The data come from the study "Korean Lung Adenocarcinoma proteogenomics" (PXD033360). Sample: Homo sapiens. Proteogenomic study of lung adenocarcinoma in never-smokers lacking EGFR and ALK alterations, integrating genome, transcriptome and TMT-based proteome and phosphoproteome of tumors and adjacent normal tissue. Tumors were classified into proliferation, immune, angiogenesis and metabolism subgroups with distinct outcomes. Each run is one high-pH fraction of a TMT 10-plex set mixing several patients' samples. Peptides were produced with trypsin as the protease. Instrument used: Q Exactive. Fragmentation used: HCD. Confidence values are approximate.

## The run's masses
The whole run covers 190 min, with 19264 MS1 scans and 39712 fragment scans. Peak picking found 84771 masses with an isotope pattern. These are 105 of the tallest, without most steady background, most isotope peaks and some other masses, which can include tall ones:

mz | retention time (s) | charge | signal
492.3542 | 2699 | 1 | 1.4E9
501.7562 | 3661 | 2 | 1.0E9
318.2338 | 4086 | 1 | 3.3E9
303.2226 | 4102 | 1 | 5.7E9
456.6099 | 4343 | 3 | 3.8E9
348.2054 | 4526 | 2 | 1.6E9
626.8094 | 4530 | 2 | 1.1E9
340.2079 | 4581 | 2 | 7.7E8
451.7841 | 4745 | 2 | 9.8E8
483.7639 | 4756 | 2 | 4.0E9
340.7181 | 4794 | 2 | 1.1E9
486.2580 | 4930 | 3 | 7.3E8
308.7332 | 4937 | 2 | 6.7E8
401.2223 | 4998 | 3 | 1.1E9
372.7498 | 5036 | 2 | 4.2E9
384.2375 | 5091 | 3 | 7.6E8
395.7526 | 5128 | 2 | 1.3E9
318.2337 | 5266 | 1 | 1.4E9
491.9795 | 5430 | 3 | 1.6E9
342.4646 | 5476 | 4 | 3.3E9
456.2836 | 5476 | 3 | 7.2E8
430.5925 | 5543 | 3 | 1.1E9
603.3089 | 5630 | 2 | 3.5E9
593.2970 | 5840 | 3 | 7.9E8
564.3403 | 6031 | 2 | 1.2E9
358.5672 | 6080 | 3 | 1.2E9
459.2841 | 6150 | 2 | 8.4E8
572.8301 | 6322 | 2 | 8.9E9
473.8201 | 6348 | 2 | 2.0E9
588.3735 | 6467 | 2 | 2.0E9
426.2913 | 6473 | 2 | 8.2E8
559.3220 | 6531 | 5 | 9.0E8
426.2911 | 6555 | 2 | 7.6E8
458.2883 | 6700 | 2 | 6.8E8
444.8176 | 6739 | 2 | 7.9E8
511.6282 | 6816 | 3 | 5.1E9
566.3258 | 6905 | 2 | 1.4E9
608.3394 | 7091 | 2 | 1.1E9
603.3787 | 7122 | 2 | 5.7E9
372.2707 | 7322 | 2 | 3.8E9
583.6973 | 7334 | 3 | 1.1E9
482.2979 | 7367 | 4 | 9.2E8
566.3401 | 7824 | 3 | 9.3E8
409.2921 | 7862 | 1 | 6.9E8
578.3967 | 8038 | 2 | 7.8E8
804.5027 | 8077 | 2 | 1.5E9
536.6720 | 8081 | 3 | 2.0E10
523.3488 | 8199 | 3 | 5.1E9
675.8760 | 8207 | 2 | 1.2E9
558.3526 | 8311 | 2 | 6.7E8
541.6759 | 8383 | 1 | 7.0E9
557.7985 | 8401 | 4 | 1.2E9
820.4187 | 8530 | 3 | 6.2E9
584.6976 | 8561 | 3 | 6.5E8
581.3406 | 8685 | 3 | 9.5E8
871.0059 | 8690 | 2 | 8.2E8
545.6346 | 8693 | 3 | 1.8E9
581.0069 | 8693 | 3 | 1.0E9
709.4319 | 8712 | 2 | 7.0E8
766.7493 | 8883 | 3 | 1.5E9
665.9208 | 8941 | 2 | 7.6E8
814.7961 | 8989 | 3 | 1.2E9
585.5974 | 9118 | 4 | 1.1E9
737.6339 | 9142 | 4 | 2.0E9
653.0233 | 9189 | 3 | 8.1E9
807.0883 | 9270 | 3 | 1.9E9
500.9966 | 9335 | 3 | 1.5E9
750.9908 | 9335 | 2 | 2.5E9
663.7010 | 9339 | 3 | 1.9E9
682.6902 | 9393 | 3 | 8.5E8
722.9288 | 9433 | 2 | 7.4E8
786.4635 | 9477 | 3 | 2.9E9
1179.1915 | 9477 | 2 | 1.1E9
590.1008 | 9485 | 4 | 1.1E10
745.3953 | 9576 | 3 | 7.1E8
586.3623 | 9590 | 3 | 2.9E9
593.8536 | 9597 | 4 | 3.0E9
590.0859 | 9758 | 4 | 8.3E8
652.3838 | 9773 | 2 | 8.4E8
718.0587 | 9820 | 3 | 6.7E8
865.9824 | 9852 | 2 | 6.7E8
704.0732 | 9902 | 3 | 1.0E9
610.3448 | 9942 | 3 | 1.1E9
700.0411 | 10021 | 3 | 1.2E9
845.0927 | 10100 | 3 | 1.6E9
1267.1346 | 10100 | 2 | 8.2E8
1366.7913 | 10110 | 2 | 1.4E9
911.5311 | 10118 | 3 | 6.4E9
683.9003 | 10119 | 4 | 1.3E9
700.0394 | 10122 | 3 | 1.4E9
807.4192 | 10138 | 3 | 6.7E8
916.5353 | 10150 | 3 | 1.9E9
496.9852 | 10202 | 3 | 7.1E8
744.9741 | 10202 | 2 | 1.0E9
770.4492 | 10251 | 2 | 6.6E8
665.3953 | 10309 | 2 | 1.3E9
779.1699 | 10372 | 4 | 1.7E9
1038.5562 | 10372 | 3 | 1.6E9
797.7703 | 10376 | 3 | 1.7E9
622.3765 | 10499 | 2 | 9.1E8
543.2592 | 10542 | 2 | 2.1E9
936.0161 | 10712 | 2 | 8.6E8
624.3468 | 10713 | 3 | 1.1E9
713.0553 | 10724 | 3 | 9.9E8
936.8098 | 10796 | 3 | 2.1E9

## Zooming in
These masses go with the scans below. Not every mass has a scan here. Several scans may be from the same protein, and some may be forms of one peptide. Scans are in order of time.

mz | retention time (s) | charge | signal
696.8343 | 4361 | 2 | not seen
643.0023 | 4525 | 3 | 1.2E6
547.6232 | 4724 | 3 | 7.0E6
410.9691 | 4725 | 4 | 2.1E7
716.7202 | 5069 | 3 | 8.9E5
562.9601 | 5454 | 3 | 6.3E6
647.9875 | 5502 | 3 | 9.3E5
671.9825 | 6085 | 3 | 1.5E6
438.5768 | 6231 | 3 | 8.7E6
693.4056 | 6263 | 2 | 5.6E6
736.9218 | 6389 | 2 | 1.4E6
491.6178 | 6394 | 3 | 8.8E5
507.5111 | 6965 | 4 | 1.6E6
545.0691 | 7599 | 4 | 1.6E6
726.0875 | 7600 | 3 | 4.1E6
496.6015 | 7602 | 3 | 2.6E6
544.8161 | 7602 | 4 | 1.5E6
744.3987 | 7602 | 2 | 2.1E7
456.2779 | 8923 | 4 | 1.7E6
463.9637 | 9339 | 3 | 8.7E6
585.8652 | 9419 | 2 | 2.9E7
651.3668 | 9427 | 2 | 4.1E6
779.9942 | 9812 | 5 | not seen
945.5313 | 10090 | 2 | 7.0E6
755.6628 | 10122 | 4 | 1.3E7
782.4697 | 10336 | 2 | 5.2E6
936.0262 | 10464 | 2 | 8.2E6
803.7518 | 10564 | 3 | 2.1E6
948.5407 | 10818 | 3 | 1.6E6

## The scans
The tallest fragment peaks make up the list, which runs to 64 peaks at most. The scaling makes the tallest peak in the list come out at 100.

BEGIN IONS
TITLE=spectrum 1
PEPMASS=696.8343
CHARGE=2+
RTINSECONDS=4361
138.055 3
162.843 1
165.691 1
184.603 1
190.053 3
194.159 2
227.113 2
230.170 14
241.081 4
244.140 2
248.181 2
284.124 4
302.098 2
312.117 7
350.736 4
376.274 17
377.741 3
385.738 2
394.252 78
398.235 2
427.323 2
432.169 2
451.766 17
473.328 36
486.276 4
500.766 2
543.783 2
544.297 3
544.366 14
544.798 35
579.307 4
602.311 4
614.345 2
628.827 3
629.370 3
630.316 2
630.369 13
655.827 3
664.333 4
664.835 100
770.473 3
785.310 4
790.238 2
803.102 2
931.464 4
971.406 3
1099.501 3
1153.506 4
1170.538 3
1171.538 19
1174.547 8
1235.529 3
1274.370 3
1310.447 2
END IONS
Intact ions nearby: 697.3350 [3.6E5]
Likeliest peptide: (+42.01)-M(+15.99)DADDSRAPK(+229.16) - 99%
Source protein: ATP-dependent 6-phosphofructokinase, platelet type (PFKP, Q01813)
Fragment assignments: 190.053 -> b1, 230.170 -> intact tag, 241.081 -> b2-64, 244.140 -> internal-SR, 302.098 -> internal-DAD, 312.117 -> b3-64, 376.274 -> y1, 385.738 -> y5-17^2, 394.252 -> y5^2, 451.766 -> y6^2, 473.328 -> y2, 500.766 -> y7-17^2, 544.366 -> y3, 544.798 -> y8^2, 602.311 -> y9^2, 664.835 -> prec-64^2, 770.473 -> y5-17, 785.310 -> b7-64

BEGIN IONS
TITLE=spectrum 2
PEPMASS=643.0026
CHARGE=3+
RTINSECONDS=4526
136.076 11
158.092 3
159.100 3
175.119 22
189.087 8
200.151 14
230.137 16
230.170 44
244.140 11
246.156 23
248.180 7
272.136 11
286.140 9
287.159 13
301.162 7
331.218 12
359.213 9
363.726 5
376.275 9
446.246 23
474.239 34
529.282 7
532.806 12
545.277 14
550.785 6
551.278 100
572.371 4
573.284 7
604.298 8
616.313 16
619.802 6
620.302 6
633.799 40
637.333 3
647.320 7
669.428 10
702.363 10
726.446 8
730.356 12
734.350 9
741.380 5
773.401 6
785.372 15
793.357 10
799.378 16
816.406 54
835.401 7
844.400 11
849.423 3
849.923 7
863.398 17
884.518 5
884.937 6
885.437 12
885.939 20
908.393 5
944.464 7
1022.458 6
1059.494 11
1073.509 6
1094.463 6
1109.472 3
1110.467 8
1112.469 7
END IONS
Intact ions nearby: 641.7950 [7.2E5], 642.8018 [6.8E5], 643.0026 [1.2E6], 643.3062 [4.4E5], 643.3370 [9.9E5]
Likeliest peptide: (+229.16)-SESGGSEYGTGPGRK(+229.16) - 70%
Source protein: Chromodomain-helicase-DNA-binding protein 3 (CHD3, Q12873), if the peptide is right
Fragment assignments: 136.076 -> imm Y, 230.170 -> intact tag, 363.726 -> y5-17^2, 376.275 -> y1, 446.246 -> b2, 532.806 -> y8^2, 572.371 -> y3-17, 637.333 -> prec-17^3, 647.320 -> b5, 669.428 -> y4-17, 726.446 -> y5-17, 734.350 -> b6, 741.380 -> y13^2, 835.401 -> a7, 863.398 -> b7, 884.518 -> y7-17

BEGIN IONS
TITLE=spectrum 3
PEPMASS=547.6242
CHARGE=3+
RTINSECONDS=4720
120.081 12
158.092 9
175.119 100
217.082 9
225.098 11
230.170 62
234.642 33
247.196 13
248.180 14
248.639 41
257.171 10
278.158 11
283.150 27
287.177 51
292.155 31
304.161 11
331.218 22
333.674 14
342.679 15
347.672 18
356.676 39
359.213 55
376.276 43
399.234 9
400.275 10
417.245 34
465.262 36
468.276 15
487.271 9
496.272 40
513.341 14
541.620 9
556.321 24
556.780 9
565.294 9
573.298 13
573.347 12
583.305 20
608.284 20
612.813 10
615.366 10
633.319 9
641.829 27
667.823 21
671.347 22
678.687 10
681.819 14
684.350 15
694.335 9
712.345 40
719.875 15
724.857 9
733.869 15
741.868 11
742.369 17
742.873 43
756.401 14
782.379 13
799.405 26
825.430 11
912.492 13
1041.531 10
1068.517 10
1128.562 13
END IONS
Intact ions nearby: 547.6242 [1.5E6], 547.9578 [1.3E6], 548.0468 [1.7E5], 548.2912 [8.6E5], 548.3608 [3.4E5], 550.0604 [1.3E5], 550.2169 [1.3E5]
Likeliest peptide: (+229.16)-EHSELQDRLER - 99%
Source protein: B-cell receptor-associated protein 29 (BCAP29, Q9UHQ4)
Fragment assignments: 158.092 -> y1-17, 175.119 -> y1, 217.082 -> internal-SE, 225.098 -> internal-HS, 230.170 -> intact tag, 248.639 -> b2^2, 283.150 -> b3-18^2, 287.177 -> y4^2, 292.155 -> b3^2, 304.161 -> y2, 331.218 -> a1, 347.672 -> b4-18^2, 356.676 -> b4^2, 359.213 -> b1, 399.234 -> y3-18, 417.245 -> y3, 465.262 -> y7^2, 468.276 -> a2, 496.272 -> b2, 541.620 -> prec-18^3, 556.321 -> y4-17, 565.294 -> b3-18, 573.298 -> y9^2, 573.347 -> y4, 583.305 -> b3, 612.813 -> b8^2, 633.319 -> y10-17^2, 641.829 -> y10^2, 671.347 -> y5-17, 684.350 -> a4, 694.335 -> b4-18, 712.345 -> b4, 733.869 -> b10^2, 799.405 -> y6-17, 825.430 -> b5, 912.492 -> y7-17, 1041.531 -> y8-17, 1068.517 -> b7, 1128.562 -> y9-17

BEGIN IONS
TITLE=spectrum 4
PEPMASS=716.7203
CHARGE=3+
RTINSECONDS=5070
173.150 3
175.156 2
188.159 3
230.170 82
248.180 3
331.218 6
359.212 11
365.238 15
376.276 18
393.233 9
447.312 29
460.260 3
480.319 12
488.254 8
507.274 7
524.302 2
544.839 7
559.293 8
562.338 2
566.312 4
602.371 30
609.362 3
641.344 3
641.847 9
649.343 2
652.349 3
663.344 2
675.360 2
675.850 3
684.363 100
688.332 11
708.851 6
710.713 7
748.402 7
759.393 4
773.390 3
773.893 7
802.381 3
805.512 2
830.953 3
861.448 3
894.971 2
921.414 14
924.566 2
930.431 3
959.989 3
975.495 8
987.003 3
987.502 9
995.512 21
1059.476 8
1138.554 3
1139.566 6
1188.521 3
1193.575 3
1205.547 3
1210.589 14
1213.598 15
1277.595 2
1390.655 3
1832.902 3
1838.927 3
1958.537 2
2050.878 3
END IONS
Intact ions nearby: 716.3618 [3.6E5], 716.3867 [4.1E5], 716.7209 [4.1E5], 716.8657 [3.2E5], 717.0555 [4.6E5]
Likeliest peptide: (+229.16)-EEAENQEEK(+229.16)PEK(+229.16) picked at isotope +1 - 99%
Source protein: Chromodomain-helicase-DNA-binding protein 3 (CHD3, Q12873)
Fragment assignments: 230.170 -> intact tag, 331.218 -> a1, 359.212 -> b1, 376.276 -> y1, 460.260 -> a2, 480.319 -> y4^2, 488.254 -> b2, 544.839 -> y5^2, 559.293 -> b3, 602.371 -> y3, 609.362 -> y6^2, 688.332 -> b4, 710.713 -> prec-17^3, 773.390 -> b9^2, 773.893 -> b9^2+i, 802.381 -> b5, 894.971 -> y11^2, 930.431 -> b6, 1059.476 -> b7, 1188.521 -> b8

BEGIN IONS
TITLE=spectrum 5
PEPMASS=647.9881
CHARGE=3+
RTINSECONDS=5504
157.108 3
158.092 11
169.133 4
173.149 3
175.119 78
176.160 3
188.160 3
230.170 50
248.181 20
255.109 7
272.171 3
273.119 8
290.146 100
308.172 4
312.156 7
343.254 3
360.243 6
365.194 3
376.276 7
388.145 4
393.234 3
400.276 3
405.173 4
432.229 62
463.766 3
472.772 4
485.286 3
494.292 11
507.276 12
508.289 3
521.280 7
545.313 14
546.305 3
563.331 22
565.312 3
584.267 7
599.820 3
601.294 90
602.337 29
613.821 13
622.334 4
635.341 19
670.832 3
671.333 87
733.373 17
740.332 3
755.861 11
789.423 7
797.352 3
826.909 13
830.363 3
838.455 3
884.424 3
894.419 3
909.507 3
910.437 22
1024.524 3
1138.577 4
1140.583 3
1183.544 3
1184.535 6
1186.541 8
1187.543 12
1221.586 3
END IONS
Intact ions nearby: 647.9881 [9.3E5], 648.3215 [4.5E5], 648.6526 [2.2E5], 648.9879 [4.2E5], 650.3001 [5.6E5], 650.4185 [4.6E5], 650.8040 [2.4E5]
Likeliest peptide: (+229.16)-SDIGPARDANDPVDDR - 99%
Source protein: Pre-mRNA-processing factor 6 (PRPF6, O94906)
Fragment assignments: 157.108 -> y1-18, 158.092 -> y1-17, 175.119 -> y1, 230.170 -> intact tag, 273.119 -> y2-17, 290.146 -> y2, 312.156 -> internal-DPV, 388.145 -> y3-17, 405.173 -> y3, 432.229 -> b2, 463.766 -> b7^2, 521.280 -> b8^2, 545.313 -> b3, 584.267 -> y5-17, 601.294 -> y5, 602.337 -> b4, 613.821 -> b10^2, 671.333 -> b11^2, 755.861 -> y14^2, 826.909 -> b14^2, 830.363 -> y7, 884.424 -> b15^2, 909.507 -> b7-17, 1024.524 -> b8-17

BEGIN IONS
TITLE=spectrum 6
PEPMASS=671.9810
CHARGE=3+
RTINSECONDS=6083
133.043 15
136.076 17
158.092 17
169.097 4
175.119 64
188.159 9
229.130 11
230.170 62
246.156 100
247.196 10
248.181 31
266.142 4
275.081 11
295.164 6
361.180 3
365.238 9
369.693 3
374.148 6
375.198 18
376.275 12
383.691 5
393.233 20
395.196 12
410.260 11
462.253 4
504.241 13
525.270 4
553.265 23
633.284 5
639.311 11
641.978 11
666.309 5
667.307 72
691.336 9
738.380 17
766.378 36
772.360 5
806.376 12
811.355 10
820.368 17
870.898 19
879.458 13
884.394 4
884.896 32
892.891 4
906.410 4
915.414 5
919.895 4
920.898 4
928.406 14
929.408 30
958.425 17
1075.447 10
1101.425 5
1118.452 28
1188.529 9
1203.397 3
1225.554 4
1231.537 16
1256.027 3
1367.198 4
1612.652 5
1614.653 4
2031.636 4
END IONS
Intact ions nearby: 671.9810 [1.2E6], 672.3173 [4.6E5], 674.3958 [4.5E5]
Likeliest peptide: (+229.16)-YC(+57.02)NVLC(+57.02)GEREEEAR - 99%
Source protein: Tumor necrosis factor receptor superfamily member 6B (TNFRSF6B, O95407)
Fragment assignments: 133.043 -> imm C(cam), 136.076 -> imm Y, 158.092 -> y1-17, 175.119 -> y1, 229.130 -> y2-17, 230.170 -> intact tag, 246.156 -> y2, 275.081 -> internal-C(+57.02)N, 365.238 -> a1, 374.148 -> internal-C(+57.02)NV, 375.198 -> y3, 393.233 -> b1, 395.196 -> y6^2, 504.241 -> y4, 525.270 -> a2, 553.265 -> b2, 633.284 -> y5, 639.311 -> a3, 666.309 -> prec-17^3, 667.307 -> b3, 691.336 -> b9^2, 738.380 -> a4, 766.378 -> b4, 772.360 -> y6-17, 811.355 -> y13^2, 820.368 -> b11^2, 879.458 -> b5, 884.896 -> b12^2, 958.425 -> y8-17, 1118.452 -> y9-17, 1225.554 -> b8, 1231.537 -> y10-17

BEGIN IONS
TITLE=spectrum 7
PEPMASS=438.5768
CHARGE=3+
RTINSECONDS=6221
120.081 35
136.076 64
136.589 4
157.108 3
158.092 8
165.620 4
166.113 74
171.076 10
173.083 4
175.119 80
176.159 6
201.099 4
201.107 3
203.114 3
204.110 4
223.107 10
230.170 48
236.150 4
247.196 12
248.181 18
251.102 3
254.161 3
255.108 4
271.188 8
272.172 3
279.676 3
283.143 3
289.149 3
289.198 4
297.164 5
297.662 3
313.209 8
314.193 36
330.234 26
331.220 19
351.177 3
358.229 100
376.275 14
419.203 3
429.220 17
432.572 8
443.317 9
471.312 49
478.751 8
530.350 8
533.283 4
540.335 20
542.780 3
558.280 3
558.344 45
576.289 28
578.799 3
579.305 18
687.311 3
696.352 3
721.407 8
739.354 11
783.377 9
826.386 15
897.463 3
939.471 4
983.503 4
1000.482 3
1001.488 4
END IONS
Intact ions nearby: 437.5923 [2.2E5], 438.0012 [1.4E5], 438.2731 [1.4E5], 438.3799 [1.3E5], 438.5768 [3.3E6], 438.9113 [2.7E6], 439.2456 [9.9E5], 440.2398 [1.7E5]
Likeliest peptide: (+229.16)-QLSYFDRR - 99%
Source protein: Tight junction protein 1 (TJP1, Q07157)
Fragment assignments: 120.081 -> imm F, 136.076 -> imm Y, 157.108 -> y1-18, 158.092 -> y1-17, 166.113 -> y2^2, 175.119 -> y1, 223.107 -> internal-SY-28, 230.170 -> intact tag, 251.102 -> internal-SY, 297.164 -> y4^2, 313.209 -> y2-18, 314.193 -> y2-17, 330.234 -> a1, 331.220 -> y2, 358.229 -> b1, 419.203 -> internal-FDR, 429.220 -> y3-17, 432.572 -> prec-18^3, 443.317 -> a2, 471.312 -> b2, 478.751 -> y7^2, 530.350 -> a3, 540.335 -> b3-18, 558.344 -> b3, 576.289 -> y4-17, 721.407 -> b4, 739.354 -> y5-17, 826.386 -> y6-17, 939.471 -> y7-17, 983.503 -> b6

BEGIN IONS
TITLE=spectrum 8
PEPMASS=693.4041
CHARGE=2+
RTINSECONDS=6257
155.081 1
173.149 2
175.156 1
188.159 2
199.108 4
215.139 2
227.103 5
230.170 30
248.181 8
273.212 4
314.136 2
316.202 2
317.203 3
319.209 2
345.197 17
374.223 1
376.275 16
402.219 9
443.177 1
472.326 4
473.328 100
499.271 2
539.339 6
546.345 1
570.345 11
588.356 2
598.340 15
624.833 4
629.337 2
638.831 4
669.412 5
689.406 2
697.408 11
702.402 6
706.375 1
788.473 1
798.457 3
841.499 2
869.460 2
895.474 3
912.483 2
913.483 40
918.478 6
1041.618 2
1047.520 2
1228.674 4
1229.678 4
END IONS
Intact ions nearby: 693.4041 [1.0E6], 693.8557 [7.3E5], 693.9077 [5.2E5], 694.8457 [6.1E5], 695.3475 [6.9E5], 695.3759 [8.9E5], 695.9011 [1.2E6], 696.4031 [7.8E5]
Likeliest peptide: (+229.16)-DGPVVTDPK(+229.16) - 99%
Source protein: Rho GDP-dissociation inhibitor 2 (ARHGDIB, P52566)
Fragment assignments: 155.081 -> internal-GP, 230.170 -> intact tag, 314.136 -> internal-TDP, 317.203 -> a1, 345.197 -> b1, 374.223 -> a2, 376.275 -> y1, 402.219 -> b2, 473.328 -> y2, 499.271 -> b3, 570.345 -> y3-18, 588.356 -> y3, 598.340 -> b4, 669.412 -> a5, 689.406 -> y4, 697.408 -> b5, 788.473 -> y5, 798.457 -> b6, 895.474 -> b7-18, 913.483 -> b7, 1041.618 -> y8

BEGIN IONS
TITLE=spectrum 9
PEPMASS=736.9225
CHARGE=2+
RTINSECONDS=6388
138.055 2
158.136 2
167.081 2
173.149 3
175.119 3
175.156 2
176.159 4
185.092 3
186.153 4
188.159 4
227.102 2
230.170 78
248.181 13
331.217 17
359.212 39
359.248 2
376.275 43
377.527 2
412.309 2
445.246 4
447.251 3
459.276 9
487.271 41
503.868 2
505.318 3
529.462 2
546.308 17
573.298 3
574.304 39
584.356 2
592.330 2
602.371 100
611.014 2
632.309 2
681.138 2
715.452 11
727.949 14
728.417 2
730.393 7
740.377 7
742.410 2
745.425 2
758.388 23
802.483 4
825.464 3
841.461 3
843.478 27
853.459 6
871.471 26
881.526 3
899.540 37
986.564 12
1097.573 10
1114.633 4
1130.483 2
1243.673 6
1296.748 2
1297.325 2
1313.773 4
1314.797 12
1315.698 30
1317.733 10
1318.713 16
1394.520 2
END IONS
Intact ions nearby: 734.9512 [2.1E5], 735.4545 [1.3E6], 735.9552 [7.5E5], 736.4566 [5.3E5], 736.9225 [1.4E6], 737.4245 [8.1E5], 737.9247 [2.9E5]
Likeliest peptide: (+229.16)-EQSPSLPEK(+229.16) - 99%
Source protein: Heat shock 70 kDa protein 12B (HSPA12B, Q96MM6)
Fragment assignments: 167.081 -> internal-SP-18, 185.092 -> internal-SP, 227.102 -> internal-PE, 230.170 -> intact tag, 331.217 -> a1, 359.212 -> b1, 359.248 -> y1-17, 376.275 -> y1, 459.276 -> a2, 487.271 -> b2, 505.318 -> y2, 546.308 -> a3, 574.304 -> b3, 584.356 -> y3-18, 602.371 -> y3, 715.452 -> y4, 730.393 -> a5, 740.377 -> b5-18, 758.388 -> b5, 802.483 -> y5, 843.478 -> a6, 853.459 -> b6-18, 871.471 -> b6, 881.526 -> y6-18, 899.540 -> y6, 986.564 -> y7, 1097.573 -> b8, 1114.633 -> y8

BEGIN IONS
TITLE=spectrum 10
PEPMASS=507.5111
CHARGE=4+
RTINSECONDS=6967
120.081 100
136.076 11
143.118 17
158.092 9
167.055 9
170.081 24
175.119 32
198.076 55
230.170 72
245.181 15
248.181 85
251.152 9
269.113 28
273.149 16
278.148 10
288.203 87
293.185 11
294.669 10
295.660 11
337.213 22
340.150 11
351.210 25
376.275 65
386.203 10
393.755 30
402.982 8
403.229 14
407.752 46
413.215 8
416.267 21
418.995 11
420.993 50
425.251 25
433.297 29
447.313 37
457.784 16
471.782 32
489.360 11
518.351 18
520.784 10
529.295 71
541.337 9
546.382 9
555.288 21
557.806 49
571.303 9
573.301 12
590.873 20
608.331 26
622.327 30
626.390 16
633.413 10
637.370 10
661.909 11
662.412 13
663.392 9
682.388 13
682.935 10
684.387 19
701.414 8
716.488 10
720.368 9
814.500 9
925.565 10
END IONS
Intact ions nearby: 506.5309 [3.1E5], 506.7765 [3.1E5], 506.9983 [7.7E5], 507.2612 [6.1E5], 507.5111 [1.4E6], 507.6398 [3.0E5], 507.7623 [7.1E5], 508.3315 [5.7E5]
Likeliest peptide: (+229.16)-RDSLLQDGEFSM(+15.99)DLR - 90%
Source protein: Profilin-1 (PFN1, P07737)
Fragment assignments: 120.081 -> imm F, 158.092 -> y1-17, 175.119 -> y1, 230.170 -> intact tag, 251.152 -> b2^2, 288.203 -> y2, 294.669 -> b3^2, 351.210 -> b4^2, 386.203 -> y3-17, 403.229 -> y3, 407.752 -> b5^2, 471.782 -> b6^2, 520.784 -> b7-17^2, 529.295 -> b7^2, 557.806 -> b8^2, 571.303 -> b3-17, 573.301 -> y5-64, 622.327 -> b9^2, 684.387 -> b4-17, 701.414 -> b4, 720.368 -> y6-64, 814.500 -> b5

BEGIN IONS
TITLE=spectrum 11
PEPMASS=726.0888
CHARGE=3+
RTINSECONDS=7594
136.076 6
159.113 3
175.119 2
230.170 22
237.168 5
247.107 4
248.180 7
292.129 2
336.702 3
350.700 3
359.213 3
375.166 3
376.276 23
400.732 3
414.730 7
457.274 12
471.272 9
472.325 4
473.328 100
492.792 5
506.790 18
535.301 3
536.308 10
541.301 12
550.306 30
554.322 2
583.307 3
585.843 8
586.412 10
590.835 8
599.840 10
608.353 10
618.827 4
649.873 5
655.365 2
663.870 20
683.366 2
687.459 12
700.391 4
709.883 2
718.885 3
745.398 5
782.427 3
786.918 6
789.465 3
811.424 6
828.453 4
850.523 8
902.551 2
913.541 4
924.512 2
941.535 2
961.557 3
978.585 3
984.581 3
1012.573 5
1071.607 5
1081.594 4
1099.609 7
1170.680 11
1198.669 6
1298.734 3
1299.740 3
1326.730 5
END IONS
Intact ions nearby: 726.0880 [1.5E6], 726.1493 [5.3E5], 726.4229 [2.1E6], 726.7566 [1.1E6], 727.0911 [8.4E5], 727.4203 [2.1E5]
Likeliest peptide: (+229.16)-NRAEQLASVQYTLPK(+229.16) - 99%
Source protein: Tight junction protein 1 (TJP1, Q07157)
Fragment assignments: 136.076 -> imm Y, 230.170 -> intact tag, 237.168 -> y2^2, 292.129 -> internal-QY, 350.700 -> b4^2, 376.276 -> y1, 414.730 -> b5^2, 471.272 -> b6^2, 473.328 -> y2, 506.790 -> b7^2, 541.301 -> b8-18^2, 550.306 -> b8^2, 554.322 -> b3-17, 586.412 -> y3, 590.835 -> b9-18^2, 599.840 -> b9^2, 663.870 -> b10^2, 683.366 -> b4-17, 687.459 -> y4, 700.391 -> b4, 745.398 -> b11^2, 786.918 -> b12-18^2, 811.424 -> b5-17, 828.453 -> b5, 850.523 -> y5, 913.541 -> a6, 924.512 -> b6-17, 941.535 -> b6, 961.557 -> y6-17, 978.585 -> y6, 984.581 -> a7, 1012.573 -> b7, 1071.607 -> a8, 1081.594 -> b8-18, 1099.609 -> b8, 1170.680 -> a9, 1198.669 -> b9, 1298.734 -> a10, 1299.740 -> a10+i, 1326.730 -> b10

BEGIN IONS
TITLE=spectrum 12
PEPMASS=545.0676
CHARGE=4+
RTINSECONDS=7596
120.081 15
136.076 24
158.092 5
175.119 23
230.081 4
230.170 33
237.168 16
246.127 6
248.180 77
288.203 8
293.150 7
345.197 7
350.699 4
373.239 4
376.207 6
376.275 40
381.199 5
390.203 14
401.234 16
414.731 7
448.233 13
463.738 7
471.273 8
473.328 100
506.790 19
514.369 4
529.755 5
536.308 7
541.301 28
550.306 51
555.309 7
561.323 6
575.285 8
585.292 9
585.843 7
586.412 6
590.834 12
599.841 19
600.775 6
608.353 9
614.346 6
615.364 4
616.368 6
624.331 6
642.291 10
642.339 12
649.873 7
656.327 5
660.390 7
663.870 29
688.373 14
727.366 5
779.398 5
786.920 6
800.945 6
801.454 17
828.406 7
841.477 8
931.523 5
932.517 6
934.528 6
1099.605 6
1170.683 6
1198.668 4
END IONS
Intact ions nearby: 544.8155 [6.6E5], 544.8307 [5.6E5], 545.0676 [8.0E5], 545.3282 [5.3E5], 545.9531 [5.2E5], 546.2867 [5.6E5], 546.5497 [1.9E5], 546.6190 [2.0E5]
Likeliest peptide: (+229.16)-NRAEQLASVQYTLPK(+229.16) picked at isotope +1 - 99%
Source protein: Tight junction protein 1 (TJP1, Q07157)
Fragment assignments: 136.076 -> imm Y, 230.170 -> intact tag, 237.168 -> y2^2, 350.699 -> b4^2, 376.275 -> y1, 414.731 -> b5^2, 471.273 -> b6^2, 473.328 -> y2, 506.790 -> b7^2, 541.301 -> b8-18^2, 550.306 -> b8^2, 586.412 -> y3, 590.834 -> b9-18^2, 599.841 -> b9^2, 663.870 -> b10^2, 786.920 -> b12-18^2, 1099.605 -> b8, 1170.683 -> a9, 1198.668 -> b9

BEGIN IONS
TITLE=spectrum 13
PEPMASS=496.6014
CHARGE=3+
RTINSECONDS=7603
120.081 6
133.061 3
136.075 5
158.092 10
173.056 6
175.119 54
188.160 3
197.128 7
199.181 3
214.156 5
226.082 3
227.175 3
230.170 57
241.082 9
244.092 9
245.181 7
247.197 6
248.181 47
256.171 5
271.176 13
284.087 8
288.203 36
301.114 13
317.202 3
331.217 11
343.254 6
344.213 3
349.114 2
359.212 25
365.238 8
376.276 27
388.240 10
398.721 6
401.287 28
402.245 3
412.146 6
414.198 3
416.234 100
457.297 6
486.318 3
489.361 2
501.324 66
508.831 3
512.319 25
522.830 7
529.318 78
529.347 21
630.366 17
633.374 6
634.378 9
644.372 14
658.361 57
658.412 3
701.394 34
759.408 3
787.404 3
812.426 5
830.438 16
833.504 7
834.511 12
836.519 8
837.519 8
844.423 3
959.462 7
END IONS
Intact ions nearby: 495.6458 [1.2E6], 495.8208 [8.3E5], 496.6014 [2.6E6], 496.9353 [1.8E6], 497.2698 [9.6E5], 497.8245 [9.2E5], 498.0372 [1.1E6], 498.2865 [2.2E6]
Likeliest peptide: (+229.16)-EGLEEGDQILR - 99%
Source protein: Tight junction protein 1 (TJP1, Q07157)
Fragment assignments: 158.092 -> y1-17, 173.056 -> internal-GD, 175.119 -> y1, 199.181 -> internal-IL-28, 227.175 -> internal-IL, 230.170 -> intact tag, 244.092 -> internal-DQ, 271.176 -> y2-17, 288.203 -> y2, 301.114 -> internal-GDQ, 331.217 -> a1, 359.212 -> b1, 388.240 -> a2, 401.287 -> y3, 414.198 -> internal-GDQI, 416.234 -> b2, 501.324 -> a3, 512.319 -> y4-17, 529.318 -> b3, 529.347 -> y4, 630.366 -> a4, 644.372 -> y5, 658.361 -> b4, 701.394 -> y6, 759.408 -> a5, 787.404 -> b5, 812.426 -> y7-18, 830.438 -> y7, 844.423 -> b6

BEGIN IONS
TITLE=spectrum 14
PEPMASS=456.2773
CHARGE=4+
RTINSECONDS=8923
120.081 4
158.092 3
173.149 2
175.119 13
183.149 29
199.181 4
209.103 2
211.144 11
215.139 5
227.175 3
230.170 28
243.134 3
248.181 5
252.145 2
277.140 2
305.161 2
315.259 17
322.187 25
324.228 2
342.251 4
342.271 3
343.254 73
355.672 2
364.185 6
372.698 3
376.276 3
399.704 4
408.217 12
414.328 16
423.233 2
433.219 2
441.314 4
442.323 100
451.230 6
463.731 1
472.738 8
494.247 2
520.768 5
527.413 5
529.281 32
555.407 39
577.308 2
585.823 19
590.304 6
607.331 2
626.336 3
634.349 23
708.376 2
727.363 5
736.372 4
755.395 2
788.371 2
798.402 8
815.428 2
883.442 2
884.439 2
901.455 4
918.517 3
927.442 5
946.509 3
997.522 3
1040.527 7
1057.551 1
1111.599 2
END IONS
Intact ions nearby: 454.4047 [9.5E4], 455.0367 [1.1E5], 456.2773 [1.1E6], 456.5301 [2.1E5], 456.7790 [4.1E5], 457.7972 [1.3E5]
Likeliest peptide: (+229.16)-LVIPILEAHREFR - 99%
Source protein: Dedicator of cytokinesis protein 8 (DOCK8, Q8NF50)
Fragment assignments: 120.081 -> imm F, 158.092 -> y1-17, 175.119 -> y1, 183.149 -> internal-IP-28, 199.181 -> internal-IL-28, 209.103 -> internal-AH, 211.144 -> internal-IP, 215.139 -> internal-LE-28, 227.175 -> internal-IL, 230.170 -> intact tag, 243.134 -> internal-LE, 305.161 -> y2-17, 315.259 -> a1, 322.187 -> y2, 324.228 -> internal-IPI, 343.254 -> b1, 364.185 -> y5-17^2, 372.698 -> y5^2, 399.704 -> y6-17^2, 408.217 -> y6^2, 414.328 -> a2, 423.233 -> y10^3, 433.219 -> y3-18, 442.323 -> b2, 451.230 -> y3, 463.731 -> y7-18^2, 472.738 -> y7^2, 494.247 -> internal-EAHR, 520.768 -> y8-17^2, 527.413 -> a3, 529.281 -> y8^2, 555.407 -> b3, 577.308 -> y9-17^2, 585.823 -> y9^2, 590.304 -> y4-17, 607.331 -> y4, 634.349 -> y10^2, 727.363 -> y5-17, 798.402 -> y6-17, 815.428 -> y6, 927.442 -> y7-17, 1040.527 -> y8-17, 1057.551 -> y8

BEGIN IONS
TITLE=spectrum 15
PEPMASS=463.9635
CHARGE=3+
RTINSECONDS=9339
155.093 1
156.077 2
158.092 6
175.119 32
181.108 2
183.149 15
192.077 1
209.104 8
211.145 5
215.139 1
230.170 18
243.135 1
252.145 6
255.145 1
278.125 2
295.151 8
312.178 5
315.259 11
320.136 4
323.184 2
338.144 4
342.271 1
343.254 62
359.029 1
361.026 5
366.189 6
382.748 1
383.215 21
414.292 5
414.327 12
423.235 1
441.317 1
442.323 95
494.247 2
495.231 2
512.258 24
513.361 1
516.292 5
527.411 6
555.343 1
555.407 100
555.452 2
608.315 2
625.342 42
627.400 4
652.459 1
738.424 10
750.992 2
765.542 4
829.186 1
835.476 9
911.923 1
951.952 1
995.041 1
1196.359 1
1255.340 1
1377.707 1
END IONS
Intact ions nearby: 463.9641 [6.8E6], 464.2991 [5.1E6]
Compared with scan 14, the neutral mass is about 432.21 Da lighter. The peaks in common include scan 14's b1, b2, b3 and y1. Shifted by that mass: that scan's y6 to 383.215 (y3 here), y8 to 625.342 (y5 here).
Likeliest peptide: (+229.16)-LVIPILEAHR - 99%
Source protein: Dedicator of cytokinesis protein 8 (DOCK8, Q8NF50)
Fragment assignments: 158.092 -> y1-17, 175.119 -> y1, 181.108 -> internal-AH-28, 183.149 -> internal-IP-28, 209.104 -> internal-AH, 211.145 -> internal-IP, 215.139 -> internal-LE-28, 230.170 -> intact tag, 243.135 -> internal-LE, 295.151 -> y2-17, 312.178 -> y2, 315.259 -> a1, 320.136 -> internal-EAH-18, 338.144 -> internal-EAH, 343.254 -> b1, 366.189 -> y3-17, 383.215 -> y3, 414.327 -> a2, 442.323 -> b2, 494.247 -> y4-18, 495.231 -> y4-17, 512.258 -> y4, 527.411 -> a3, 555.407 -> b3, 608.315 -> y5-17, 625.342 -> y5, 652.459 -> b4, 738.424 -> y6, 765.542 -> b5, 835.476 -> y7

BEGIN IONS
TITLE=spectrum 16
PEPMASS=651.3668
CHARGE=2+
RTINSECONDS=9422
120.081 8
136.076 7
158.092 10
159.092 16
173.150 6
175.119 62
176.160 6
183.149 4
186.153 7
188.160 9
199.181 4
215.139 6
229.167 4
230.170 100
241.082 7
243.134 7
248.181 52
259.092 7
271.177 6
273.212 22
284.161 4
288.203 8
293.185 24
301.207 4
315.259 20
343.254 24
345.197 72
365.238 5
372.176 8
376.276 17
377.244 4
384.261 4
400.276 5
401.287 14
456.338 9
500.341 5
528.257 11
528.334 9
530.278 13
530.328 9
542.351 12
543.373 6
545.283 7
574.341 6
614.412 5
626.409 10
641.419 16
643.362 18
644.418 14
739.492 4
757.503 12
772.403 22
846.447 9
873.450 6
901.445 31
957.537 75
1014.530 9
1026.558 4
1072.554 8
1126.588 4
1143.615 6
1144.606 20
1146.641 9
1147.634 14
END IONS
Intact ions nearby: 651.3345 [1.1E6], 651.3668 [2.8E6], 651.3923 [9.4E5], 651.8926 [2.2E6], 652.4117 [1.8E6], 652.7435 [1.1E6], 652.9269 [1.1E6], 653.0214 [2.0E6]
Likeliest peptide: (+229.16)-N(+0.98)GGALEELIR - 99%
Source protein: Dehydrogenase/reductase SDR family member 7B (DHRS7B, Q6IAN0)
Fragment assignments: 158.092 -> y1-17, 175.119 -> y1, 230.170 -> intact tag, 271.177 -> y2-17, 288.203 -> y2, 345.197 -> b1, 372.176 -> internal-LEE, 384.261 -> y3-17, 401.287 -> y3, 530.278 -> b4, 530.328 -> y4, 643.362 -> b5, 772.403 -> b6, 873.450 -> a7, 901.445 -> b7, 957.537 -> y9, 1014.530 -> b8

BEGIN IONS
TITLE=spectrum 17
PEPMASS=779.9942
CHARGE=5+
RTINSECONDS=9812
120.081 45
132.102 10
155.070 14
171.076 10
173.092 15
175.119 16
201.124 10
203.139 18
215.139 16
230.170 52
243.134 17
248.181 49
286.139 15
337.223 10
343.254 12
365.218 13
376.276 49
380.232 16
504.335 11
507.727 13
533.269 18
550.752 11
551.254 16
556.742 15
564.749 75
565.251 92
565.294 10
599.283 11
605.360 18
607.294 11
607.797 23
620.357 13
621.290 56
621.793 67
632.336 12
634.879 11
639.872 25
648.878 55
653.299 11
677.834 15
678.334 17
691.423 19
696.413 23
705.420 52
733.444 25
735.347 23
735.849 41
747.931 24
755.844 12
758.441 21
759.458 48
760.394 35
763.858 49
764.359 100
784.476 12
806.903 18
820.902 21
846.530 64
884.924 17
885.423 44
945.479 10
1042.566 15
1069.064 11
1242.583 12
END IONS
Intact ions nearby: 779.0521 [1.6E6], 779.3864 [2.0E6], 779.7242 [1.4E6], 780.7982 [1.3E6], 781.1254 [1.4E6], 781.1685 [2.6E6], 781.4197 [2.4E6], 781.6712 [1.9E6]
Likeliest peptide: (+229.16)-LLRDAPSGIGSIFLSASELEDGSEEM(+15.99)GQGAVSSSPR picked at isotope +1 - 90%
Source protein: Interferon-induced protein with tetratricopeptide repeats 3 (IFIT3, O14879)
Fragment assignments: 120.081 -> imm F, 175.119 -> y1, 230.170 -> intact tag, 343.254 -> b1, 533.269 -> y5, 605.360 -> b10^2, 632.336 -> y6, 639.872 -> b11-18^2, 648.878 -> b11^2, 696.413 -> b12-18^2, 705.420 -> b12^2, 760.394 -> y8, 945.479 -> y10

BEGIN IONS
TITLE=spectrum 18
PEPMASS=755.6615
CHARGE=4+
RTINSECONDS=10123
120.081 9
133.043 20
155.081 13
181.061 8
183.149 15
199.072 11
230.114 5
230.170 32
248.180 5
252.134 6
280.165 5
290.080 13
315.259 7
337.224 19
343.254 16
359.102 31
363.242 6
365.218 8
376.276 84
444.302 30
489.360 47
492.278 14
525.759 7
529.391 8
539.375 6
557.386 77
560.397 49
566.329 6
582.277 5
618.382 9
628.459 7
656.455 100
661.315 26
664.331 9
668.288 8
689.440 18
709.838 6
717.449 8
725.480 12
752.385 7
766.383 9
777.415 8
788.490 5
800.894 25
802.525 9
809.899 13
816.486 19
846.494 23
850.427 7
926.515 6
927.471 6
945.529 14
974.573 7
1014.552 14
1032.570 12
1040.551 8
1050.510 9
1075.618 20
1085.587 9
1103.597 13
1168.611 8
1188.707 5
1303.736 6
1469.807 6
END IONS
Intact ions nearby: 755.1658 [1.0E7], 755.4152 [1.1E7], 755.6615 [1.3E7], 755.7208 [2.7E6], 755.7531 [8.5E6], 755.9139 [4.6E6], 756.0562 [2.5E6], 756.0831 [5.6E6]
Likeliest peptide: (+229.16)-LTLVC(+57.02)ESAP(+15.99)GPITMDLTGDLEALK(+229.16) picked at isotope +1 - 70%; else (+229.16)-LTLVC(+57.02)ESAPGPITM(+15.99)DLTGDLEALK(+229.16) picked at isotope +1 - 20%
Too few site-determining ions to place the modification firmly.
Source protein: Rho GDP-dissociation inhibitor 2 (ARHGDIB, P52566)
Fragment assignments, taking the likeliest candidate: 133.043 -> imm C(cam), 155.081 -> internal-GP, 230.170 -> intact tag, 290.080 -> internal-C(+57.02)E, 315.259 -> a1, 343.254 -> b1, 376.276 -> y1, 444.302 -> b2, 489.360 -> y2, 529.391 -> a3, 539.375 -> b3-18, 557.386 -> b3, 560.397 -> y3, 628.459 -> a4, 656.455 -> b4, 689.440 -> y4, 788.490 -> a5, 802.525 -> y5, 816.486 -> b5, 945.529 -> b6, 974.573 -> y7, 1014.552 -> b7-18, 1075.618 -> y8, 1085.587 -> b8-18, 1103.597 -> b8, 1188.707 -> y9, 1303.736 -> y10

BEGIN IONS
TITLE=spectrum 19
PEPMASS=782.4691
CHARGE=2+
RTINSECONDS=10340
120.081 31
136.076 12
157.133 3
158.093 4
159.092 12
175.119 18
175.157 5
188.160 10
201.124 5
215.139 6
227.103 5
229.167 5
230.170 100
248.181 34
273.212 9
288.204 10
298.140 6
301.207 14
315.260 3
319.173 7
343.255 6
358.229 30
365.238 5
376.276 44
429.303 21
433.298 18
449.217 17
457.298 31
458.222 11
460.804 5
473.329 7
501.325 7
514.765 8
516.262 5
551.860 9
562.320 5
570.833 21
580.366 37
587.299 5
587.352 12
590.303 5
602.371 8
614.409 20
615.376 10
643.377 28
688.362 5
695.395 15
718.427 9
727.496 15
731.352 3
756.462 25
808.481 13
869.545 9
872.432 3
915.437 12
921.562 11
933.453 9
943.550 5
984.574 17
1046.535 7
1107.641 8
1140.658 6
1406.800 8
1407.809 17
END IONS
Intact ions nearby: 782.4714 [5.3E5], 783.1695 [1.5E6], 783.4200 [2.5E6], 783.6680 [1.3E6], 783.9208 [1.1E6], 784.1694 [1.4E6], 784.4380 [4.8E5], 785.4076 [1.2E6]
Likeliest peptide: (+229.16)-AGVWLIDFGK(+229.16) - 99%
Source protein: Inositol-trisphosphate 3-kinase A (ITPKA, P23677)
Fragment assignments: 120.081 -> imm F, 159.092 -> imm W, 230.170 -> intact tag, 273.212 -> a1, 301.207 -> b1, 358.229 -> b2, 376.276 -> y1, 429.303 -> a3, 433.298 -> y2, 457.298 -> b3, 580.366 -> y3, 643.377 -> b4, 695.395 -> y4, 756.462 -> b5, 808.481 -> y5, 869.545 -> b6, 921.562 -> y6, 984.574 -> b7, 1107.641 -> y7

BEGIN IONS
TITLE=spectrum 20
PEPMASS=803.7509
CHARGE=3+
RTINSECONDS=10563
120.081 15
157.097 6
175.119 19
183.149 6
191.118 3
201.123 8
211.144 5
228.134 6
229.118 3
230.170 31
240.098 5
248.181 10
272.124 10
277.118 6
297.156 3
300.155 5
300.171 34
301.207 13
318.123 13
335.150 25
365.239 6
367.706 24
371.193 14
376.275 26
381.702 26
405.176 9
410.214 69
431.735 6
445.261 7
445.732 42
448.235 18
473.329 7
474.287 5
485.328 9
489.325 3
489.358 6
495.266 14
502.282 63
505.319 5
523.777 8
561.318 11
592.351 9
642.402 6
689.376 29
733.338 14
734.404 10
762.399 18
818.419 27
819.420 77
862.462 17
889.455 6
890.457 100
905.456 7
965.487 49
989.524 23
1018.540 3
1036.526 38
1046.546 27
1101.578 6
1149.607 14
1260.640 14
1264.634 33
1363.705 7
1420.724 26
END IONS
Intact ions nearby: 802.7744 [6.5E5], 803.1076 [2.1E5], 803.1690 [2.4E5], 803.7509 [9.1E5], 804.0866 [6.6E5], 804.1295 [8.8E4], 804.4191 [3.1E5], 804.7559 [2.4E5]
Likeliest peptide: (+229.16)-ASGGPYGAVGVDLAFEQLLC(+57.02)R - 99%
Source protein: Heat shock 70 kDa protein 12B (HSPA12B, Q96MM6)
Fragment assignments: 120.081 -> imm F, 157.097 -> internal-VG, 175.119 -> y1, 201.123 -> internal-DL-28, 228.134 -> internal-GAV, 229.118 -> internal-DL, 230.170 -> intact tag, 272.124 -> internal-GVD, 277.118 -> internal-FE, 300.155 -> internal-DLA, 301.207 -> b1, 318.123 -> y2-17, 335.150 -> y2, 371.193 -> internal-EQL, 405.176 -> internal-FEQ, 445.261 -> b3, 448.235 -> y3, 474.287 -> a4, 502.282 -> b4, 561.318 -> y4, 689.376 -> y5, 734.404 -> a6, 762.399 -> b6, 818.419 -> y6, 819.420 -> b7, 862.462 -> a8, 890.457 -> b8, 965.487 -> y7, 989.524 -> b9, 1036.526 -> y8, 1046.546 -> b10, 1149.607 -> y9, 1260.640 -> b12, 1264.634 -> y10, 1363.705 -> y11, 1420.724 -> y12

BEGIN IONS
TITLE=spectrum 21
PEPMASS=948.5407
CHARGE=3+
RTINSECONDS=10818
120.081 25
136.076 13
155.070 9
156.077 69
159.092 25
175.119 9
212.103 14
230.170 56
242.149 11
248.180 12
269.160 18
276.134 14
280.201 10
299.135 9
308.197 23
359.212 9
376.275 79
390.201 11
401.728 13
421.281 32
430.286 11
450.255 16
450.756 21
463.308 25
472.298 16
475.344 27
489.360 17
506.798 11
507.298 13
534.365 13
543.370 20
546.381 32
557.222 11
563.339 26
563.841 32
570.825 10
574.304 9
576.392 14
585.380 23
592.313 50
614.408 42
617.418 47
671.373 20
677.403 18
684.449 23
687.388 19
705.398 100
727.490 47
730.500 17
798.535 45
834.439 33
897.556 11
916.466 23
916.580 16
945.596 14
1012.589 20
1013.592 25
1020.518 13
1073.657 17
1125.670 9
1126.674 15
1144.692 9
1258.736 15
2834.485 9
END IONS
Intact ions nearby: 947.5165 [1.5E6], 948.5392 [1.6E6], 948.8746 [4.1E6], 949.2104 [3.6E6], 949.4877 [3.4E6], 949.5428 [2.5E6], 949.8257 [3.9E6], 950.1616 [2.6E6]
Likeliest peptide: (+229.16)-SILALAFQANPNSEEIWLAAVK(+229.16) - 99%
Source protein: Pre-mRNA-processing factor 6 (PRPF6, O94906)
Fragment assignments: 120.081 -> imm F, 159.092 -> imm W, 230.170 -> intact tag, 242.149 -> internal-AAV, 299.135 -> internal-PNS, 376.275 -> y1, 430.286 -> b2, 475.344 -> y2, 543.370 -> b3, 546.381 -> y3, 557.222 -> internal-PNSEE, 614.408 -> b4, 617.418 -> y4, 727.490 -> b5, 730.500 -> y5, 798.535 -> b6, 916.580 -> y6, 945.596 -> b7, 1073.657 -> b8, 1126.674 -> b9-18, 1144.692 -> b9, 1258.736 -> b10

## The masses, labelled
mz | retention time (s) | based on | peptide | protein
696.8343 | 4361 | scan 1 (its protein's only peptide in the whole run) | (+42.01)-M(+15.99)DADDSRAPK(+229.16) | PFKP (rests on one peptide)
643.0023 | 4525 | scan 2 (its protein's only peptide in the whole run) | (+229.16)-SESGGSEYGTGPGRK(+229.16) (uncertain) | CHD3, if the peptide is right (rests on one peptide)
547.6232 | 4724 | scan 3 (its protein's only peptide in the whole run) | (+229.16)-EHSELQDRLER | BCAP29 (rests on one peptide)
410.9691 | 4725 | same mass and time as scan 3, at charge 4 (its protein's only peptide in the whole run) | (+229.16)-EHSELQDRLER | BCAP29 (rests on one peptide)
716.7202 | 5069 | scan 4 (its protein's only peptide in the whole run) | (+229.16)-EEAENQEEK(+229.16)PEK(+229.16) picked at isotope +1 | CHD3 (rests on one peptide)
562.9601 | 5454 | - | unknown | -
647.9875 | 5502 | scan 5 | (+229.16)-SDIGPARDANDPVDDR | PRPF6
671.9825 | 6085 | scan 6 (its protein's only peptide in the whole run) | (+229.16)-YC(+57.02)NVLC(+57.02)GEREEEAR | TNFRSF6B (rests on one peptide)
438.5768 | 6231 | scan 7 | (+229.16)-QLSYFDRR | TJP1
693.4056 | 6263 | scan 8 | (+229.16)-DGPVVTDPK(+229.16) | ARHGDIB
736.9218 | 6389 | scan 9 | (+229.16)-EQSPSLPEK(+229.16) | HSPA12B
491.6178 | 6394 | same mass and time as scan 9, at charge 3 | (+229.16)-EQSPSLPEK(+229.16) | HSPA12B
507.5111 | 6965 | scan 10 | (+229.16)-RDSLLQDGEFSM(+15.99)DLR | PFN1
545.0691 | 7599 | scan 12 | (+229.16)-NRAEQLASVQYTLPK(+229.16) picked at isotope +1 | TJP1
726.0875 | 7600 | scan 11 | (+229.16)-NRAEQLASVQYTLPK(+229.16) | TJP1
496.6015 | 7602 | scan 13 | (+229.16)-EGLEEGDQILR | TJP1
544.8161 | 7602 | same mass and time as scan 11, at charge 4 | (+229.16)-NRAEQLASVQYTLPK(+229.16) | TJP1
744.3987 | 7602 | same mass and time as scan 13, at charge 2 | (+229.16)-EGLEEGDQILR | TJP1
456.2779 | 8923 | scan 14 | (+229.16)-LVIPILEAHREFR | DOCK8
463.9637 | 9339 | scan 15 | (+229.16)-LVIPILEAHR | DOCK8
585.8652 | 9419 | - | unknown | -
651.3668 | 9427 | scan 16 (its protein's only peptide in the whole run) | (+229.16)-N(+0.98)GGALEELIR | DHRS7B (rests on one peptide)
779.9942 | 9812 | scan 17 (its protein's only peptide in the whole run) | (+229.16)-LLRDAPSGIGSIFLSASELEDGSEEM(+15.99)GQGAVSSSPR picked at isotope +1 | IFIT3 (rests on one peptide)
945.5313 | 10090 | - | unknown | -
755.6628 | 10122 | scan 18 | (+229.16)-LTLVC(+57.02)ESAP(+15.99)GPITMDLTGDLEALK(+229.16) picked at isotope +1 (site uncertain) | ARHGDIB
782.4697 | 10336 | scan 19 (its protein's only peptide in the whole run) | (+229.16)-AGVWLIDFGK(+229.16) | ITPKA (rests on one peptide)
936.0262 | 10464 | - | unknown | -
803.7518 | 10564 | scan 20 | (+229.16)-ASGGPYGAVGVDLAFEQLLC(+57.02)R | HSPA12B
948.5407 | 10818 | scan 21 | (+229.16)-SILALAFQANPNSEEIWLAAVK(+229.16) | PRPF6

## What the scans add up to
- Scans 5 and 21: 2 peptides of Pre-mRNA-processing factor 6 (PRPF6, O94906). These scans cover residues 32-47 and 629-650 of its 941 residues.
- Scans 7, 11, 12 and 13: 3 peptides of Tight junction protein 1 (TJP1, Q07157). These scans cover residues 459-469, 578-592 and 1358-1365 of its 1748 residues.
- Scans 8 and 18: 2 peptides of Rho GDP-dissociation inhibitor 2 (ARHGDIB, P52566). These scans cover residues 55-63 and 72-95 of its 201 residues.
- Scans 9 and 20: 2 peptides of Heat shock 70 kDa protein 12B (HSPA12B, Q96MM6). These scans cover residues 190-198 and 346-366 of its 686 residues.
- Scans 14 and 15: 2 peptides of Dedicator of cytokinesis protein 8 (DOCK8, Q8NF50). These scans cover residues 1754-1766 of its 2099 residues.